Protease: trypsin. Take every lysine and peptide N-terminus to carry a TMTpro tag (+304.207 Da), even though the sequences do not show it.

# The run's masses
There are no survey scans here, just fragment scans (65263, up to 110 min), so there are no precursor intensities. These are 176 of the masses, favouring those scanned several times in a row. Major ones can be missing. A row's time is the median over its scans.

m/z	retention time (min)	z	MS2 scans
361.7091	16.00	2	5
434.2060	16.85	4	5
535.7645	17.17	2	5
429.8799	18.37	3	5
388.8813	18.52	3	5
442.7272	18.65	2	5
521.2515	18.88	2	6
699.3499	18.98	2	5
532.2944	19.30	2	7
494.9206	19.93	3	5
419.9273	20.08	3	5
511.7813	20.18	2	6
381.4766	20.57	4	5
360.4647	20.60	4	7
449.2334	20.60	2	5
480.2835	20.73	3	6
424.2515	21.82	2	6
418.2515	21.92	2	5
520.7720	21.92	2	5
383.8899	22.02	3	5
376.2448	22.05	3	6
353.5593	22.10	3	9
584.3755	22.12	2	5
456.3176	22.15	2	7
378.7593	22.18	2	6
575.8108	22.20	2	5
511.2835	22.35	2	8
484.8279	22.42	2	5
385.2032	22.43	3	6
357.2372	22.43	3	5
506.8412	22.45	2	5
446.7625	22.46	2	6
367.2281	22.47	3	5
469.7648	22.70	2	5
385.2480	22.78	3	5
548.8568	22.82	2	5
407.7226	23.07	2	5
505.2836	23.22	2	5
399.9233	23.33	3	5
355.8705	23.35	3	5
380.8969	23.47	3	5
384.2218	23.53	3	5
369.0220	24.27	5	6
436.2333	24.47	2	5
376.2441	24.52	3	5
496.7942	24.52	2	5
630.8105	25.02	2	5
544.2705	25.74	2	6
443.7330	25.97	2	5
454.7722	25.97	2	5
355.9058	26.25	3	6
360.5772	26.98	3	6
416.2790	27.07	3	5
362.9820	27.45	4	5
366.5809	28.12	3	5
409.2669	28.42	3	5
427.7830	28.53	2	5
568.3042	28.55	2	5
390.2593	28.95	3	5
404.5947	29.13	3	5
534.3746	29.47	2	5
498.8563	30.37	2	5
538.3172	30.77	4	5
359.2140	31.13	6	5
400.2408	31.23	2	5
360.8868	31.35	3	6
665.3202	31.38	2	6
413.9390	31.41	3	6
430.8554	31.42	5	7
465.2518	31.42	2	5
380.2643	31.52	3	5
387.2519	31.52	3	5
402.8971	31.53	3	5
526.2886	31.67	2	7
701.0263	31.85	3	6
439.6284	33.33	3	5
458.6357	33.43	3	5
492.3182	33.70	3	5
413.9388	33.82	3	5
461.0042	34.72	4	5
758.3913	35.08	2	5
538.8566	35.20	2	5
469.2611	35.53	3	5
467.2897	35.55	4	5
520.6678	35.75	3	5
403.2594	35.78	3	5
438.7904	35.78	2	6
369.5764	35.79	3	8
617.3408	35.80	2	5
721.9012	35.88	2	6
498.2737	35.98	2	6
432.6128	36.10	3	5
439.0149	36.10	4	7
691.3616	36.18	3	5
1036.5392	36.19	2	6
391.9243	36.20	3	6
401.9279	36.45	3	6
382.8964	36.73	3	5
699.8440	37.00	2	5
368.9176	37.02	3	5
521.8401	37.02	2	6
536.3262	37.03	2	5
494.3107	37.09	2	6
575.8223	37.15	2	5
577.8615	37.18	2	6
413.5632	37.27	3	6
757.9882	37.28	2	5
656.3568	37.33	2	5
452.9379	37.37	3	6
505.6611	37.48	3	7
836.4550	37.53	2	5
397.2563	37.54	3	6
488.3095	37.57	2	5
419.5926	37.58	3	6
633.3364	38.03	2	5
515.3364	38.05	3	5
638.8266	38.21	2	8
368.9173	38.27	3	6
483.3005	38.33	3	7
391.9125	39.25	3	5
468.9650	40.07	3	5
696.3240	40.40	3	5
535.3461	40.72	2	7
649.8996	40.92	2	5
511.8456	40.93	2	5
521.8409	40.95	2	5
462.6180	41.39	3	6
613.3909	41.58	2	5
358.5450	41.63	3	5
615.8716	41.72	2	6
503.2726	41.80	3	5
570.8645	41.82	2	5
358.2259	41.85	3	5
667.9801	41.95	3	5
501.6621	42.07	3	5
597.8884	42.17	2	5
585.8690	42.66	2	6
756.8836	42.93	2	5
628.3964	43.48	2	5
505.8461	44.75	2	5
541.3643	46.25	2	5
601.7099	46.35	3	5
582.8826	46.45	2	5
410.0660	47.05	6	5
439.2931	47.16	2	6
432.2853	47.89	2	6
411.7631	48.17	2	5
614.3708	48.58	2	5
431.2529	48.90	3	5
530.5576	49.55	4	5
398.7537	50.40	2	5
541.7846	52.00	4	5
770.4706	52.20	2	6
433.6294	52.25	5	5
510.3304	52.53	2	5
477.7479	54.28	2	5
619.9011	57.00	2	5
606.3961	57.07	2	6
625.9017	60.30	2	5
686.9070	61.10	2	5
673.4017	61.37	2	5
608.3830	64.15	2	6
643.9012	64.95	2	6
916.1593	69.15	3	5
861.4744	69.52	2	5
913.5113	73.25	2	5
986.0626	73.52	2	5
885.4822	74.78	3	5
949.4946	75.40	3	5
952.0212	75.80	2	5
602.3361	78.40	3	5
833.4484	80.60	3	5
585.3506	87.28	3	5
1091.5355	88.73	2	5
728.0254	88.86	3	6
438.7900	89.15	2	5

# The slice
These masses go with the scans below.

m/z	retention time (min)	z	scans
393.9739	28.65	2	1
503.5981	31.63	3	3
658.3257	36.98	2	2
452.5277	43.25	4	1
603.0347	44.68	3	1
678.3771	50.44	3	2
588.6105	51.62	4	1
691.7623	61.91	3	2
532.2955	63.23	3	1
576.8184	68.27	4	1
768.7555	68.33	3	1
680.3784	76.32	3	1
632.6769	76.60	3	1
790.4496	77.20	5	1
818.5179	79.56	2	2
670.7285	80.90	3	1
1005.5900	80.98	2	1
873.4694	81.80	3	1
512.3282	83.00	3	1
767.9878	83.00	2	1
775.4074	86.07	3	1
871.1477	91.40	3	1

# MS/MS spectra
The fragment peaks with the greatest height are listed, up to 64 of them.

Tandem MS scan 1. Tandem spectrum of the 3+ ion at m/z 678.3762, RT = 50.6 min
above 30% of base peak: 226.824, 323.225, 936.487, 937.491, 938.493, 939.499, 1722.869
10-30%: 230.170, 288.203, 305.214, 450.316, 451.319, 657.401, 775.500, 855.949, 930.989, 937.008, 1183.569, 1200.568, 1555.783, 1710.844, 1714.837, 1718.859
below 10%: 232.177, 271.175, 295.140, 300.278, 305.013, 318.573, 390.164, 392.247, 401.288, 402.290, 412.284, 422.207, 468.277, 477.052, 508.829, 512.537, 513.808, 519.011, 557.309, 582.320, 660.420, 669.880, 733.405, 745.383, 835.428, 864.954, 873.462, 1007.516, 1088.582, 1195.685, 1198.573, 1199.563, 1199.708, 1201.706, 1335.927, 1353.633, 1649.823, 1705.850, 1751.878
Interpreted peaks: nothing assigned
Ranking: none found

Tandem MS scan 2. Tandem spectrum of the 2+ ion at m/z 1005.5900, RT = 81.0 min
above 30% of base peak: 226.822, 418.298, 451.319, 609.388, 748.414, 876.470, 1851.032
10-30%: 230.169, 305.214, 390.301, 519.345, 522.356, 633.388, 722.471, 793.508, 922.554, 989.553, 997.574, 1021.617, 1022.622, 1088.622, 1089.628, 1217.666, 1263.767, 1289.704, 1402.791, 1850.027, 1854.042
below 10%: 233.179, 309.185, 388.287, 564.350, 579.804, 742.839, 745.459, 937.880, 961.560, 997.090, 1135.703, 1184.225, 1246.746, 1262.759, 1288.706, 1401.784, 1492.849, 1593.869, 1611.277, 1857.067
Interpreted peaks:
- 451.319: y1 +K
- 522.356: y2 +A
- 609.388: y3 +S
- 722.471: y4 +L
- 793.508: y5 +A
- 922.554: y6 +E
- 1021.617: y7 +V
- 1262.759: y9 +QI
- 418.298: b1 +L
- 519.345: b2 +T
- 633.388: b3 +N
- 748.414: b4 +D
- 876.470: b5 +Q
- 989.553: b6 +I
- 1088.622: b7 +V
- 1217.666: b8 +E
- 1288.706: b9 +A
- 1401.784: b10 +L
- 390.301: a1
- 961.560: a6
- 305.214: cleaved tag
- 1022.622: y7 isotope
Ranking:
#1 LTNDQIVEALSAK (confidence 99%)

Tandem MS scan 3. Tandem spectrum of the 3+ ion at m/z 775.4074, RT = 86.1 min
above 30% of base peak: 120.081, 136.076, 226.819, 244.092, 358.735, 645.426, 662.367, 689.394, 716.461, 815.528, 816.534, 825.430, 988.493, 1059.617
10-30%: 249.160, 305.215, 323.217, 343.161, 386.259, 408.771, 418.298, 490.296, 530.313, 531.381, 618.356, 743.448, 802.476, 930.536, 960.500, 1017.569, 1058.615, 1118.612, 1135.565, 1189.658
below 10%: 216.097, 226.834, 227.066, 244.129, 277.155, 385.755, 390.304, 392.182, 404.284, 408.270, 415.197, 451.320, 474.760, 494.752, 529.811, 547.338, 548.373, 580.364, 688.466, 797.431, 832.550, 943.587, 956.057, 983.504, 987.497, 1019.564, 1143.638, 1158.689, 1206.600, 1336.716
Interpreted peaks:
- 490.296: y4
- 618.356: y5 +Q
- 689.394: y6 +A
- 802.476: y7 +L
- 930.536: y8 +Q
- 1017.569: y9 +S
- 1118.612: y10 +T
- 1189.658: y11 +A
- 1336.716: y12 +F
- 418.298: b1 +I
- 547.338: b2 +E
- 662.367: b3 +D
- 825.430: b4 +Y
- 988.493: b5 +Y
- 1135.565: b6 +F
- 1206.600: b7 +A
- 390.304: a1
- 797.431: a4
- 960.500: a5
- 120.081: imm. F
- 136.076: imm. Y
- 305.215: cleaved tag
Ranking:
#1 IEDYYFATSQLAQTTLR (confidence 99%)

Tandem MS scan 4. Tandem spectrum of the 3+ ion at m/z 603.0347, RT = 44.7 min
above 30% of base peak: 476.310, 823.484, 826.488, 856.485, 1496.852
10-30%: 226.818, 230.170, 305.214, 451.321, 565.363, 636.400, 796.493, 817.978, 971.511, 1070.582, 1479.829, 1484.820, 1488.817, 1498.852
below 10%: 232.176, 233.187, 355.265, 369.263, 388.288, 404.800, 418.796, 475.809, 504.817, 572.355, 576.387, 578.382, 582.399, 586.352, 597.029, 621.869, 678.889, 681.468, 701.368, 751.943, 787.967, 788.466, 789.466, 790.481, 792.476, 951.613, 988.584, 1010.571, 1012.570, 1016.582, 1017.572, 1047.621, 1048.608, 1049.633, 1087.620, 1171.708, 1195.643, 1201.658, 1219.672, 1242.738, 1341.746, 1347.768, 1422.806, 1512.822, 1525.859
Interpreted peaks:
- 451.321: y1 +K
- 565.363: y2 +N
- 636.400: y3 +A
- 856.485: y5 +GY
- 971.511: y6 +N(deam)
- 1070.582: y7 +V
- 369.263: b1 2+ +K
- 418.796: b2 2+ +V
- 951.613: b3 +N(deam)
- 476.310: b3 2+
- 504.817: b4 2+ +G
- 1171.708: b5 +Y
- 586.352: b5 2+
- 1242.738: b6 +A
- 621.869: b6 2+
- 678.889: b7 2+ +N
- 597.029: prec-H2O 3+
- 305.214: cleaved tag
Ranking:
#1 KVN(deam)GYANK (confidence 99%)

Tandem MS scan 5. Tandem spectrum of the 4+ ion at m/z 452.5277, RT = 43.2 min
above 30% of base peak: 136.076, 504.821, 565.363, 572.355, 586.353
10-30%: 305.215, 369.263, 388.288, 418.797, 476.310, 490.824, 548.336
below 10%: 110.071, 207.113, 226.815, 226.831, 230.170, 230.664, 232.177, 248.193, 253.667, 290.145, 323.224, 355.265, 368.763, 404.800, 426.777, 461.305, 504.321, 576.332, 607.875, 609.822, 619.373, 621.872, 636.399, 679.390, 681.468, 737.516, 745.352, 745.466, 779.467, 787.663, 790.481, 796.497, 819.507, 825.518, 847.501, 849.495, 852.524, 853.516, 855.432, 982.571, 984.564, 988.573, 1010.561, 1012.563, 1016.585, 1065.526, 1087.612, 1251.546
The same neutral mass as scan 4, in a different charge state. The peaks in common include that scan's b1 2+, b2 2+, b3 2+, b4 2+, b5 2+, b6 2+, y2 and y3.
Interpreted peaks:
- 565.363: y2 +NK
- 636.399: y3 +A
- 737.516: b1 +K
- 369.263: b1 2+
- 418.797: b2 2+ +V
- 476.310: b3 2+ +N(deam)
- 504.821: b4 2+ +G
- 586.353: b5 2+ +Y
- 621.872: b6 2+ +A
- 548.336: y2-NH3
- 619.373: y3-NH3
- 136.076: imm. Y
- 305.215: cleaved tag
Ranking:
#1 KVN(deam)GYANK (confidence 99%)

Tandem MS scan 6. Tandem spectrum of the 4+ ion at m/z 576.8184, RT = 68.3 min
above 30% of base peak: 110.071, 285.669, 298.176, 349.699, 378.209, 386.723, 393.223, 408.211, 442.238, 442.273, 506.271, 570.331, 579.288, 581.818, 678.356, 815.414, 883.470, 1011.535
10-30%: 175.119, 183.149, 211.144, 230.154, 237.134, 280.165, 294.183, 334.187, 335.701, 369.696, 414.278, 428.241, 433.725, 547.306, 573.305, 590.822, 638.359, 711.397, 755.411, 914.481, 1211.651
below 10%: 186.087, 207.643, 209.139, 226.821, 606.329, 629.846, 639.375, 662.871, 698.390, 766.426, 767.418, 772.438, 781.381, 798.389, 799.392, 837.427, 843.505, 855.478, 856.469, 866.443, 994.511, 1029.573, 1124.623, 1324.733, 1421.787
Interpreted peaks:
- 175.119: y1 +R
- 393.223: y3 +AF
- 579.288: y5 +AD
- 678.356: y6 +V
- 815.414: y7 +H
- 408.211: y7 2+
- 914.481: y8 +V
- 1011.535: y9 +P
- 506.271: y9 2+
- 1124.623: y10 +L
- 1211.651: y11 +S
- 606.329: y11 2+
- 1324.733: y12 +L
- 662.871: y12 2+
- 1421.787: y13 +P
- 711.397: y13 2+
- 442.273: b1 +H
- 570.331: b2 +Q
- 285.669: b2 2+
- 698.390: b3 +Q
- 349.699: b3 2+
- 755.411: b4 +G
- 378.209: b4 2+
- 883.470: b5 +Q
- 442.238: b5 2+
- 547.306: b7 2+ +PL
- 590.822: b8 2+ +S
- 798.389: y7-NH3
- 994.511: y9-NH3
- 766.426: y14-H2O 2+
- 369.696: b4-NH3 2+
- 866.443: b5-NH3
- 433.725: b5-NH3 2+
- 581.818: b8-H2O 2+
- 638.359: b9-H2O 2+
- 414.278: a1
- 855.478: a5
- 183.149: int. PL-CO
- 186.087: int. QG
- 209.139: int. VH-CO
- 211.144: int. PL
- 237.134: int. VH
- 280.165: int. PLS-H2O
- 298.176: int. PLS
- 334.187: int. PVH
- 110.071: imm. H
Ranking:
#1 HQQGQPLSLPVHVADAFR (confidence 99%)

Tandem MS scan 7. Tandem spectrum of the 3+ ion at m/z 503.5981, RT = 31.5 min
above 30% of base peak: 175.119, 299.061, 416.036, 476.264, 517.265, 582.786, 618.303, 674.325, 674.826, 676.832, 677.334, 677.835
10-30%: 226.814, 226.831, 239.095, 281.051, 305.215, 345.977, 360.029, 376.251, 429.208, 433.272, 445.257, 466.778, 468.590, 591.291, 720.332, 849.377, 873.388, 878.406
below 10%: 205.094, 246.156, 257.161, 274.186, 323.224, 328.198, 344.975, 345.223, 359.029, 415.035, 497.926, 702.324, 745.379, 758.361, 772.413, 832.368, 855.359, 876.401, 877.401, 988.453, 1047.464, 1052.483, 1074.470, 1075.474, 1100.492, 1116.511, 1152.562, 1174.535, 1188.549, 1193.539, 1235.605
Interpreted peaks:
- 175.119: y1 +R
- 274.186: y2 +V
- 345.223: y3 +A
- 476.264: y4 +M
- 591.291: y5 +D
- 720.332: y6 +E
- 849.377: y7 +E
- 376.251: b1 +A
- 517.265: b6 2+
- 582.786: b7 2+ +M
- 1235.605: b8 +A
- 618.303: b8 2+
- 257.161: y2-NH3
- 328.198: y3-NH3
- 702.324: y6-H2O
- 988.453: y8-NH3
- 1116.511: y9-NH3
- 497.926: prec-NH3 3+
- 305.215: cleaved tag
Ranking:
#1 AQREEDMAVR (confidence 99%)

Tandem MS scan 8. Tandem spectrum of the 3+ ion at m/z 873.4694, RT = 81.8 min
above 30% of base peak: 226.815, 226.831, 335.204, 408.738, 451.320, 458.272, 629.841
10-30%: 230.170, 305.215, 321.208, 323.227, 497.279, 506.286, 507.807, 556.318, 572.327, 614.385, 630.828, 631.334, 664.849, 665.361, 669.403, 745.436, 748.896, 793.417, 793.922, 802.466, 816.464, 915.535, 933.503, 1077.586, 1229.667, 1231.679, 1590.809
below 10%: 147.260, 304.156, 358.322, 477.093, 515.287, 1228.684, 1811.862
Interpreted peaks:
- 451.320: y1 +K
- 614.385: y2 +Y
- 802.466: y4 +ST
- 933.503: y5 +M
- 556.318: b2 +HN
- 669.403: b3 +L
- 335.204: b3 2+
- 816.464: b4 +F
- 408.738: b4 2+
- 915.535: b5 +V
- 458.272: b5 2+
- 507.807: b6 2+ +V
- 572.327: b7 2+ +E
- 629.841: b8 2+ +D
- 665.361: b9 2+ +A
- 793.417: b12 2+ +AQG
- 305.215: cleaved tag
- 793.922: b12 2+ isotope
Ranking:
#1 HNLFVVEDAAQGVMSTYK with an M+1 precursor (confidence 99%)

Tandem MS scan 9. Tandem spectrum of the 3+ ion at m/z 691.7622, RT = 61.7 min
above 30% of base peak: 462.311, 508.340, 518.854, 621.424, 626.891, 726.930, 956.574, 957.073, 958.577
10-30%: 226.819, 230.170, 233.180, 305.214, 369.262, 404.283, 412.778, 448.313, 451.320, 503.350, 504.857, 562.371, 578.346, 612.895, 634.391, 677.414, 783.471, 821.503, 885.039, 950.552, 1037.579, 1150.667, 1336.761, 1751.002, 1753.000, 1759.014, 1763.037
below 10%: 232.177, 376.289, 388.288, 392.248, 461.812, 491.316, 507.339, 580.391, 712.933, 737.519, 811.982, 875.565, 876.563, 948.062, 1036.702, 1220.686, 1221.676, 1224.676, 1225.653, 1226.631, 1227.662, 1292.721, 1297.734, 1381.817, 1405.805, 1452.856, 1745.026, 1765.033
Interpreted peaks:
- 451.320: y1 +K
- 508.340: y2 +G
- 621.424: y3 +L
- 821.503: y5 +EA
- 950.552: y6 +E
- 1037.579: y7 +S
- 1150.667: y8 +L
- 1336.761: y10 +SV
- 737.519: b1 +K
- 369.262: b1 2+
- 412.778: b2 2+ +S
- 462.311: b3 2+ +V
- 1036.702: b4 +L
- 518.854: b4 2+
- 562.371: b5 2+ +S
- 626.891: b6 2+ +E
- 1381.817: b7 +E
- 1452.856: b8 +A
- 726.930: b8 2+
- 783.471: b9 2+ +L
- 811.982: b10 2+ +G
- 491.316: y2-NH3
- 305.214: cleaved tag
Ranking:
#1 KSVLSEEALGK (confidence 99%)

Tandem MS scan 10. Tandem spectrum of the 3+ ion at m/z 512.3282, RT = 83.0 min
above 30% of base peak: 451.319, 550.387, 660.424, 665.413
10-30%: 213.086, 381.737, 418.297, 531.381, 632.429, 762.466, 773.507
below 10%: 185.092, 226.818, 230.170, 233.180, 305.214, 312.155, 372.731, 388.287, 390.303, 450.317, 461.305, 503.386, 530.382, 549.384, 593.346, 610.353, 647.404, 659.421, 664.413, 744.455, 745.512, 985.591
Interpreted peaks:
- 451.319: y1 +K
- 550.387: y2 +V
- 665.413: y3 +D
- 762.466: y4 +P
- 381.737: y4 2+
- 418.297: b1 +L
- 531.381: b2 +L
- 660.424: b3 +E
- 773.507: b4 +I
- 985.591: b6 +PD
- 647.404: y3-H2O
- 744.455: y4-H2O
- 372.731: y4-H2O 2+
- 390.303: a1
- 503.386: a2
- 632.429: a3
- 745.512: a4
- 185.092: int. PD-CO
- 213.086: int. PD
- 312.155: int. PDV
- 305.214: cleaved tag
Ranking:
#1 LLEIPDVK (confidence 99%)

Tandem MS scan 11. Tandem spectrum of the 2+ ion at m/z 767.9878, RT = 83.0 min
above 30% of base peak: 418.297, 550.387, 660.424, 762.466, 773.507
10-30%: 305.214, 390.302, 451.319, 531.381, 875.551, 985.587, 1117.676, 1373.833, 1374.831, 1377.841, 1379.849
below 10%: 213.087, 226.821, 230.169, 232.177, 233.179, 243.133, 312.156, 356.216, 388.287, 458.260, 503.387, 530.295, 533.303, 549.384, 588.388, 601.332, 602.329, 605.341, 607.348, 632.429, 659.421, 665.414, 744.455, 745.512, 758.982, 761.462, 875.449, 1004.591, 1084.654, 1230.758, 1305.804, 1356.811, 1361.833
The same neutral mass as scan 10, at another charge and at about the same time. The peaks in common include that scan's b2, b3, b4, b6, y1, y2, y3 and y4.
Interpreted peaks:
- 451.319: y1 +K
- 550.387: y2 +V
- 665.414: y3 +D
- 762.466: y4 +P
- 875.551: y5 +I
- 1004.591: y6 +E
- 1117.676: y7 +L
- 418.297: b1 +L
- 531.381: b2 +L
- 660.424: b3 +E
- 773.507: b4 +I
- 985.587: b6 +PD
- 1084.654: b7 +V
- 744.455: y4-H2O
- 390.302: a1
- 503.387: a2
- 632.429: a3
- 745.512: a4
- 758.982: prec-H2O 2+
- 213.087: int. PD
- 243.133: int. LE
- 312.156: int. PDV
- 356.216: int. LEI
- 305.214: cleaved tag
Ranking:
#1 LLEIPDVK (confidence 99%)

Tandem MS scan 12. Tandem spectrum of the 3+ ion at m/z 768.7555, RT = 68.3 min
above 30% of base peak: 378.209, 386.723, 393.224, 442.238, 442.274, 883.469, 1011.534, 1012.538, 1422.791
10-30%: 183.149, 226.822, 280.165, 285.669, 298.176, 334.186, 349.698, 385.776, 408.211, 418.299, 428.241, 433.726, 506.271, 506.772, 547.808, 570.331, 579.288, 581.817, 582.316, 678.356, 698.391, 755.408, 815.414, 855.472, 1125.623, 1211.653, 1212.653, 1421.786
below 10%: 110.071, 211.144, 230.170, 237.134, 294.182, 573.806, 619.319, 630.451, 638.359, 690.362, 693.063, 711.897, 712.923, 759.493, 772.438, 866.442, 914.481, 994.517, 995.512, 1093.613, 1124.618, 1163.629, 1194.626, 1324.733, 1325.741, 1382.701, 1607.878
Same neutral mass as scan 6, at another charge and at about the same time. Shared peaks include that scan's y7 2+, y8, y9, y9 2+, y10, y11, y12 and y13.
Interpreted peaks:
- 393.224: y3 +AFR
- 579.288: y5 +AD
- 678.356: y6 +V
- 815.414: y7 +H
- 408.211: y7 2+
- 914.481: y8 +V
- 1011.534: y9 +P
- 506.271: y9 2+
- 1124.618: y10 +L
- 1211.653: y11 +S
- 1324.733: y12 +L
- 1421.786: y13 +P
- 442.274: b1 +H
- 570.331: b2 +Q
- 285.669: b2 2+
- 698.391: b3 +Q
- 349.698: b3 2+
- 755.408: b4 +G
- 378.209: b4 2+
- 883.469: b5 +Q
- 442.238: b5 2+
- 1093.613: b7 +PL
- 994.517: y9-NH3
- 1194.626: y11-NH3
- 866.442: b5-NH3
- 433.726: b5-NH3 2+
- 581.817: b8-H2O 2+
- 638.359: b9-H2O 2+
- 855.472: a5
- 183.149: int. PL-CO
- 211.144: int. PL
- 237.134: int. VH
- 280.165: int. PLS-H2O
- 298.176: int. PLS
- 334.186: int. PVH
- 619.319: int. PVHVAD
- 110.071: imm. H
- 506.772: y9 2+ isotope
- 582.316: b8-H2O 2+ isotope
- 995.512: y9-NH3 isotope
- 1012.538: y9 isotope
- 1125.623: y10 isotope
Ranking:
#1 HQQGQPLSLPVHVADAFR (confidence 99%)

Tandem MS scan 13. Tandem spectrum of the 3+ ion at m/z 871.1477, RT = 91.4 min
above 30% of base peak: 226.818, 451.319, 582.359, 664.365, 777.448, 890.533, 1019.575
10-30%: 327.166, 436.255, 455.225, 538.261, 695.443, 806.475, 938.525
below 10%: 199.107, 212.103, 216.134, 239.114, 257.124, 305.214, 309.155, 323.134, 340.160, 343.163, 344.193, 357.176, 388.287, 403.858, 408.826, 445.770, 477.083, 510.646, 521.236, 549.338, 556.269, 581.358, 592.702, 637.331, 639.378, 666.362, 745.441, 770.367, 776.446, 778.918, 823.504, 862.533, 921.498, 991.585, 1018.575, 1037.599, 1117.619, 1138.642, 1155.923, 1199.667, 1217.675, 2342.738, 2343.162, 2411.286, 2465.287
Interpreted peaks:
- 451.319: y1 +K
- 582.359: y2 +M
- 695.443: y3 +L
- 823.504: y4 +Q
- 938.525: y5 +D
- 1037.599: y6 +V
- 1138.642: y7 +T
- 436.255: b1 +M
- 549.338: b2 +L
- 664.365: b3 +D
- 777.448: b4 +I
- 890.533: b5 +L
- 1019.575: b6 +E
- 1217.675: b8 +PT
- 806.475: y4-NH3
- 921.498: y5-NH3
- 1199.667: b8-H2O
- 862.533: a5
- 991.585: a6
- 199.107: int. PT
- 257.124: int. QQ
- 309.155: int. PTQ-H2O
- 327.166: int. PTQ
- 343.163: int. VDQ
- 357.176: int. DQL
- 455.225: int. PTQQ
- 556.269: int. PTQQT
- 305.214: cleaved tag
Ranking:
#1 MLDILEPTQQTVDQLMK (confidence 99%)

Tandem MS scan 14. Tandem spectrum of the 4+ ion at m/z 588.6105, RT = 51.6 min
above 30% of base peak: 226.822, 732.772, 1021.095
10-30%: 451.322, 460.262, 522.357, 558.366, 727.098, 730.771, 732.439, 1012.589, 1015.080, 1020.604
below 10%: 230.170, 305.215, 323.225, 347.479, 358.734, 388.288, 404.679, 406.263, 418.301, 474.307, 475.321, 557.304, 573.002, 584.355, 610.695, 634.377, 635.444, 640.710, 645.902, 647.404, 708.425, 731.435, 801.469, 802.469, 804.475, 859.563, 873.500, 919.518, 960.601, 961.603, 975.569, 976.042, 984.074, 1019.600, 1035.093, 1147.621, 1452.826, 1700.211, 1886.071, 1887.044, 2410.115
Interpreted peaks:
- 451.322: y1 +K
- 522.357: y2 +A
- 635.444: y3 +L
- 418.301: b1 +L
- 919.518: b5
- 460.262: b5 2+
- 1147.621: b7 +VE
- 573.002: b9 3+ +KH
- 610.695: b10 3+ +L
- 634.377: b11 3+ +A
- 584.355: prec-NH3 4+
- 305.215: cleaved tag
Ranking:
#1 LTREDVEKHLAK (confidence 60%)
#2 ITREDVEKHLAK (confidence 35%)

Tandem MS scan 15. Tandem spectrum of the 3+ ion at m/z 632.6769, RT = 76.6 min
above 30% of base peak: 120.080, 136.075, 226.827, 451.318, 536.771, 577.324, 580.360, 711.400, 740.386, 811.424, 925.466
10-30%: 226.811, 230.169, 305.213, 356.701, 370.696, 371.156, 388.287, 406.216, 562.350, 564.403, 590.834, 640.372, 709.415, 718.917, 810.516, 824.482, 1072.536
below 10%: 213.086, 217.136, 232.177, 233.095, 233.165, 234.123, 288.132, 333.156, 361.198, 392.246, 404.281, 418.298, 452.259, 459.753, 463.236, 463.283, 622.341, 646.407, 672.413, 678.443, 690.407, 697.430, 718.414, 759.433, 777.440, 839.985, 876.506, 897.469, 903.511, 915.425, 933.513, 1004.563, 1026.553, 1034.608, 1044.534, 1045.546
Interpreted peaks:
- 451.318: y1 +K
- 580.360: y2 +E
- 711.400: y3 +M
- 824.482: y4 +L
- 392.246: b1 +S
- 463.283: b2 +A
- 577.324: b4 +GG
- 740.386: b5 +Y
- 811.424: b6 +A
- 925.466: b7 +N
- 1072.536: b8 +F
- 562.350: y2-H2O
- 897.469: a7
- 1044.534: a8
- 333.156: int. ANF
- 120.080: imm. F
- 136.075: imm. Y
- 305.213: cleaved tag
- 1045.546: a8 isotope
Ranking:
#1 SAGGYANFLMEK (confidence 99%)

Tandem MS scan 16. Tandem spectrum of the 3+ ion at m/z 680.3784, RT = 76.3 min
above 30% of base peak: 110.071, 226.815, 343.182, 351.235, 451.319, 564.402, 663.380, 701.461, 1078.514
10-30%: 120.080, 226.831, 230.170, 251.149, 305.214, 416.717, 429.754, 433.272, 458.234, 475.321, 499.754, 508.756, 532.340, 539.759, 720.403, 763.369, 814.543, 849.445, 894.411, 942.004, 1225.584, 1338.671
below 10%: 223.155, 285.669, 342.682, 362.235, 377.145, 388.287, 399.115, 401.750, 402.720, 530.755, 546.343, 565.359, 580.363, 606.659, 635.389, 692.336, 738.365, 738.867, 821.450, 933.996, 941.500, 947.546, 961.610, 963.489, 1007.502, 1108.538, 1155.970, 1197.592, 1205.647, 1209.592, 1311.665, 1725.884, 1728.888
Interpreted peaks:
- 451.319: y1 +K
- 564.402: y2 +L
- 701.461: y3 +H
- 351.235: y3 2+
- 814.543: y4 +I
- 961.610: y5 +F
- 362.235: b1 +G
- 475.321: b2 +L
- 532.340: b3 +G
- 663.380: b4 +M
- 720.403: b5 +G
- 849.445: b6 +E
- 963.489: b7 +N
- 1078.514: b8 +D
- 1225.584: b9 +F
- 1338.671: b10 +I
- 738.365: b11 2+ +H
- 635.389: a4
- 821.450: a6
- 1197.592: a9
- 223.155: int. IH-CO
- 251.149: int. IH
- 377.145: int. NDF
- 110.071: imm. H
- 120.080: imm. F
- 305.214: cleaved tag
- 738.867: b11 2+ isotope
Ranking:
#1 GLGMGENDFIHLK (confidence 99%)
Likely interfering peptide: QHDFTTLMASFGPER [z=3] - y4 458.234, y6 692.336, y7 763.369, y8 894.411, y9 1007.502, y10 1108.538, y11 1209.592

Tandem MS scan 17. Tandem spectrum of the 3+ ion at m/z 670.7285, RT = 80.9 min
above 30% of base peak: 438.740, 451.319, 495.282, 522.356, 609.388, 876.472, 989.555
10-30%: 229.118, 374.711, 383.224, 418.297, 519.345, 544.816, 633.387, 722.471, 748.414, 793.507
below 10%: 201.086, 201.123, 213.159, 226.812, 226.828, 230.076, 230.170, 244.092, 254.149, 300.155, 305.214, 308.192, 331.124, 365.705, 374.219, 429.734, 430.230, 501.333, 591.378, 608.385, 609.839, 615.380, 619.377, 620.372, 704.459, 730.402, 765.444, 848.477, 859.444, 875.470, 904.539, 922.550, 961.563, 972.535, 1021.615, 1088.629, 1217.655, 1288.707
Same neutral mass as scan 2, at another charge and at about the same time. Shared peaks include that scan's b9, y1, y2, y3, y4, y5, y6 and y7.
Interpreted peaks:
- 451.319: y1 +K
- 522.356: y2 +A
- 609.388: y3 +S
- 722.471: y4 +L
- 793.507: y5 +A
- 922.550: y6 +E
- 1021.615: y7 +V
- 418.297: b1 +L
- 519.345: b2 +T
- 633.387: b3 +N
- 748.414: b4 +D
- 876.472: b5 +Q
- 989.555: b6 +I
- 1088.629: b7 +V
- 1217.655: b8 +E
- 1288.707: b9 +A
- 591.378: y3-H2O
- 704.459: y4-H2O
- 904.539: y6-H2O
- 501.333: b2-H2O
- 615.380: b3-H2O
- 730.402: b4-H2O
- 859.444: b5-NH3
- 972.535: b6-NH3
- 848.477: a5
- 961.563: a6
- 201.086: int. EA
- 201.123: int. LS
- 213.159: int. IV
- 229.118: int. VE
- 230.076: int. ND
- 244.092: int. DQ
- 300.155: int. VEA
- 331.124: int. TND
- 305.214: cleaved tag
Ranking:
#1 LTNDQIVEALSAK (confidence 99%)

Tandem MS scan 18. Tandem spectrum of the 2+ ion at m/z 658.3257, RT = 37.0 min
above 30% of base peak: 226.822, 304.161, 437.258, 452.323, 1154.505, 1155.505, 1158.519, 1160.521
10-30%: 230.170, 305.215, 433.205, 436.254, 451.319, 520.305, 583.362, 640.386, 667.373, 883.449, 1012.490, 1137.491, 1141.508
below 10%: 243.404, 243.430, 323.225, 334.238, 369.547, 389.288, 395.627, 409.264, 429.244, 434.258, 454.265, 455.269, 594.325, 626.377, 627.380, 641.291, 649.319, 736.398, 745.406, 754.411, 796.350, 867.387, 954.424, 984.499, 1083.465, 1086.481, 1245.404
Interpreted peaks:
- 304.161: y2 +ER
- 433.205: y3 +E
- 796.350: y6 +FSE
- 867.387: y7 +A
- 954.424: y8 +S
- 520.305: b3 +GSA
- 667.373: b4 +F
- 754.411: b5 +S
- 883.449: b6 +E
- 1012.490: b7 +E
- 736.398: b5-H2O
- 334.238: a1
- 984.499: a7
- 649.319: prec-H2O 2+
- 305.215: cleaved tag
Ranking:
#1 GSAFSEEER (confidence 99%)

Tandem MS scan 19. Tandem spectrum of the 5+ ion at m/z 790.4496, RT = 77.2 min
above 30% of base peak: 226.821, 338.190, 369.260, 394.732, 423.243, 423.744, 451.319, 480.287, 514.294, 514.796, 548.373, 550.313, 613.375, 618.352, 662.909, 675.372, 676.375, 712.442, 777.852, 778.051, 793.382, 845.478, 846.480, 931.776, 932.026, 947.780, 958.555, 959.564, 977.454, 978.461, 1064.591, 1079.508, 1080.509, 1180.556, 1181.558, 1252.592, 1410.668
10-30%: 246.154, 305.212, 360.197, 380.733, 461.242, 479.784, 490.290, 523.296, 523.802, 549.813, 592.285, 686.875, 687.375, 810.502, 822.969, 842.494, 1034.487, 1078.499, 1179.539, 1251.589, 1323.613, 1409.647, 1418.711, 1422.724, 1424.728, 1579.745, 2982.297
Interpreted peaks:
- 451.319: y1 +K
- 822.969: y8 2+
- 958.555: y11 2+ +ASL
- 1064.591: y13 2+ +PD
- 369.260: b1 2+ +K
- 613.375: b5 2+
- 662.909: b6 2+ +V
- 712.442: b7 2+ +V
- 842.494: b9 2+ +LM(ox)
- 959.564: b11 2+ +HP
- 305.212: cleaved tag
Ranking:
#1 KPYEVVVLM(ox)HPDASLEEQKDLFK (confidence 90%)
Likely interfering peptide: GQQGIGISAATTWAQMTNAR [z=3] - y2 246.154, y3 360.197, y4 461.242, b2 490.290, y5 592.285, b3 618.352, b4 675.372, b6 845.478, y8 977.454

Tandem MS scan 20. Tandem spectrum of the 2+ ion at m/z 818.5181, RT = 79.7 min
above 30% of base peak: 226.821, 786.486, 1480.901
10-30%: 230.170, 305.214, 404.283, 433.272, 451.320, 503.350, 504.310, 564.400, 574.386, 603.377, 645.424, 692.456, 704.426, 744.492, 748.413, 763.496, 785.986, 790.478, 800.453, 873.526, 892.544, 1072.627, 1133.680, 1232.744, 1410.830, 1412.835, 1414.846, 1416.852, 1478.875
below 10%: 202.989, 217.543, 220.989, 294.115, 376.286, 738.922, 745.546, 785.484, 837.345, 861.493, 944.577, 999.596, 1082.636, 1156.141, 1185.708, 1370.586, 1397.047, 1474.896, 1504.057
Interpreted peaks:
- 451.320: y1 +K
- 564.400: y2 +L
- 692.456: y3 +Q
- 763.496: y4 +A
- 892.544: y5 +E
- 1133.680: y8 +AAV
- 1232.744: y9 +V
- 404.283: b1 +V
- 503.350: b2 +V
- 574.386: b3 +A
- 645.424: b4 +A
- 744.492: b5 +V
- 873.526: b6 +E
- 944.577: b7 +A
- 1072.627: b8 +Q
- 1185.708: b9 +L
- 376.286: a1
- 305.214: cleaved tag
Ranking:
#1 VVAAVEAQLK (confidence 99%)

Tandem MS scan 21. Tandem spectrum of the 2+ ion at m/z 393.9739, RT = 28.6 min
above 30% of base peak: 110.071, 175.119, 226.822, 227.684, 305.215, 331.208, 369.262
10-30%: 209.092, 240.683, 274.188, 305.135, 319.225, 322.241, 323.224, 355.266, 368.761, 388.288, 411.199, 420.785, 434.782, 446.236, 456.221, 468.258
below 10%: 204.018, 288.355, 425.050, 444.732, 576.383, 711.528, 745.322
Interpreted peaks: nothing assigned
Ranking: no reliable match

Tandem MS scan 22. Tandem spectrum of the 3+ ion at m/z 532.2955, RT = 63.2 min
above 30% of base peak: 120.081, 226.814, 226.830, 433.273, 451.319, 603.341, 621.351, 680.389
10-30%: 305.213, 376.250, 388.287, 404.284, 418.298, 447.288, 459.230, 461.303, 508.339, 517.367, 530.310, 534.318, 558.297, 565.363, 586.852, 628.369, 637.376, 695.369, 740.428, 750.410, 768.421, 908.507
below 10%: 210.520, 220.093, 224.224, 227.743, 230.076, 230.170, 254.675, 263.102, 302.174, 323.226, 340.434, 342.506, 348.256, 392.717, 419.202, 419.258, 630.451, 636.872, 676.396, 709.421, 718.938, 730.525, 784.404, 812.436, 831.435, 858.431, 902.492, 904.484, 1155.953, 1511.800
Interpreted peaks:
- 451.319: y1 +K
- 508.339: y2 +G
- 254.675: y2 2+
- 565.363: y3 +G
- 680.389: y4 +N(deam)
- 376.250: b1 +A
- 534.318: b3 +SA
- 621.351: b4 +S
- 768.421: b5 +F
- 603.341: b4-H2O
- 750.410: b5-H2O
- 348.256: a1
- 740.428: a5
- 230.076: int. N(deam)GG
- 263.102: int. FN(deam)
- 120.081: imm. F
- 305.213: cleaved tag
Ranking:
#1 ASASFFN(deam)GGK (confidence 90%)

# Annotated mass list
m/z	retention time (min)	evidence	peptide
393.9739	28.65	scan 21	unknown
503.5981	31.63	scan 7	AQREEDMAVR
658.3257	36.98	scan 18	GSAFSEEER
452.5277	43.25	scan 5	KVN(deam)GYANK
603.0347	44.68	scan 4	KVN(deam)GYANK
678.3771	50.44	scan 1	unknown
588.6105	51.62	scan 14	LTREDVEKHLAK (I or L uncertain)
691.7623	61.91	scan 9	KSVLSEEALGK
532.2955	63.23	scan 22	ASASFFN(deam)GGK
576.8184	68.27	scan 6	HQQGQPLSLPVHVADAFR
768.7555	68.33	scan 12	HQQGQPLSLPVHVADAFR
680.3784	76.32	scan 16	GLGMGENDFIHLK
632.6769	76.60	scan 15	SAGGYANFLMEK
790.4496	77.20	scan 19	KPYEVVVLM(ox)HPDASLEEQKDLFK
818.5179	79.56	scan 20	VVAAVEAQLK
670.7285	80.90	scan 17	LTNDQIVEALSAK
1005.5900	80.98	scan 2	LTNDQIVEALSAK
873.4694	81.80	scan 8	HNLFVVEDAAQGVMSTYK with an M+1 precursor
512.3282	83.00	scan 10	LLEIPDVK
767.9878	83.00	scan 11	LLEIPDVK
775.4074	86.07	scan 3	IEDYYFATSQLAQTTLR
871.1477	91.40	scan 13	MLDILEPTQQTVDQLMK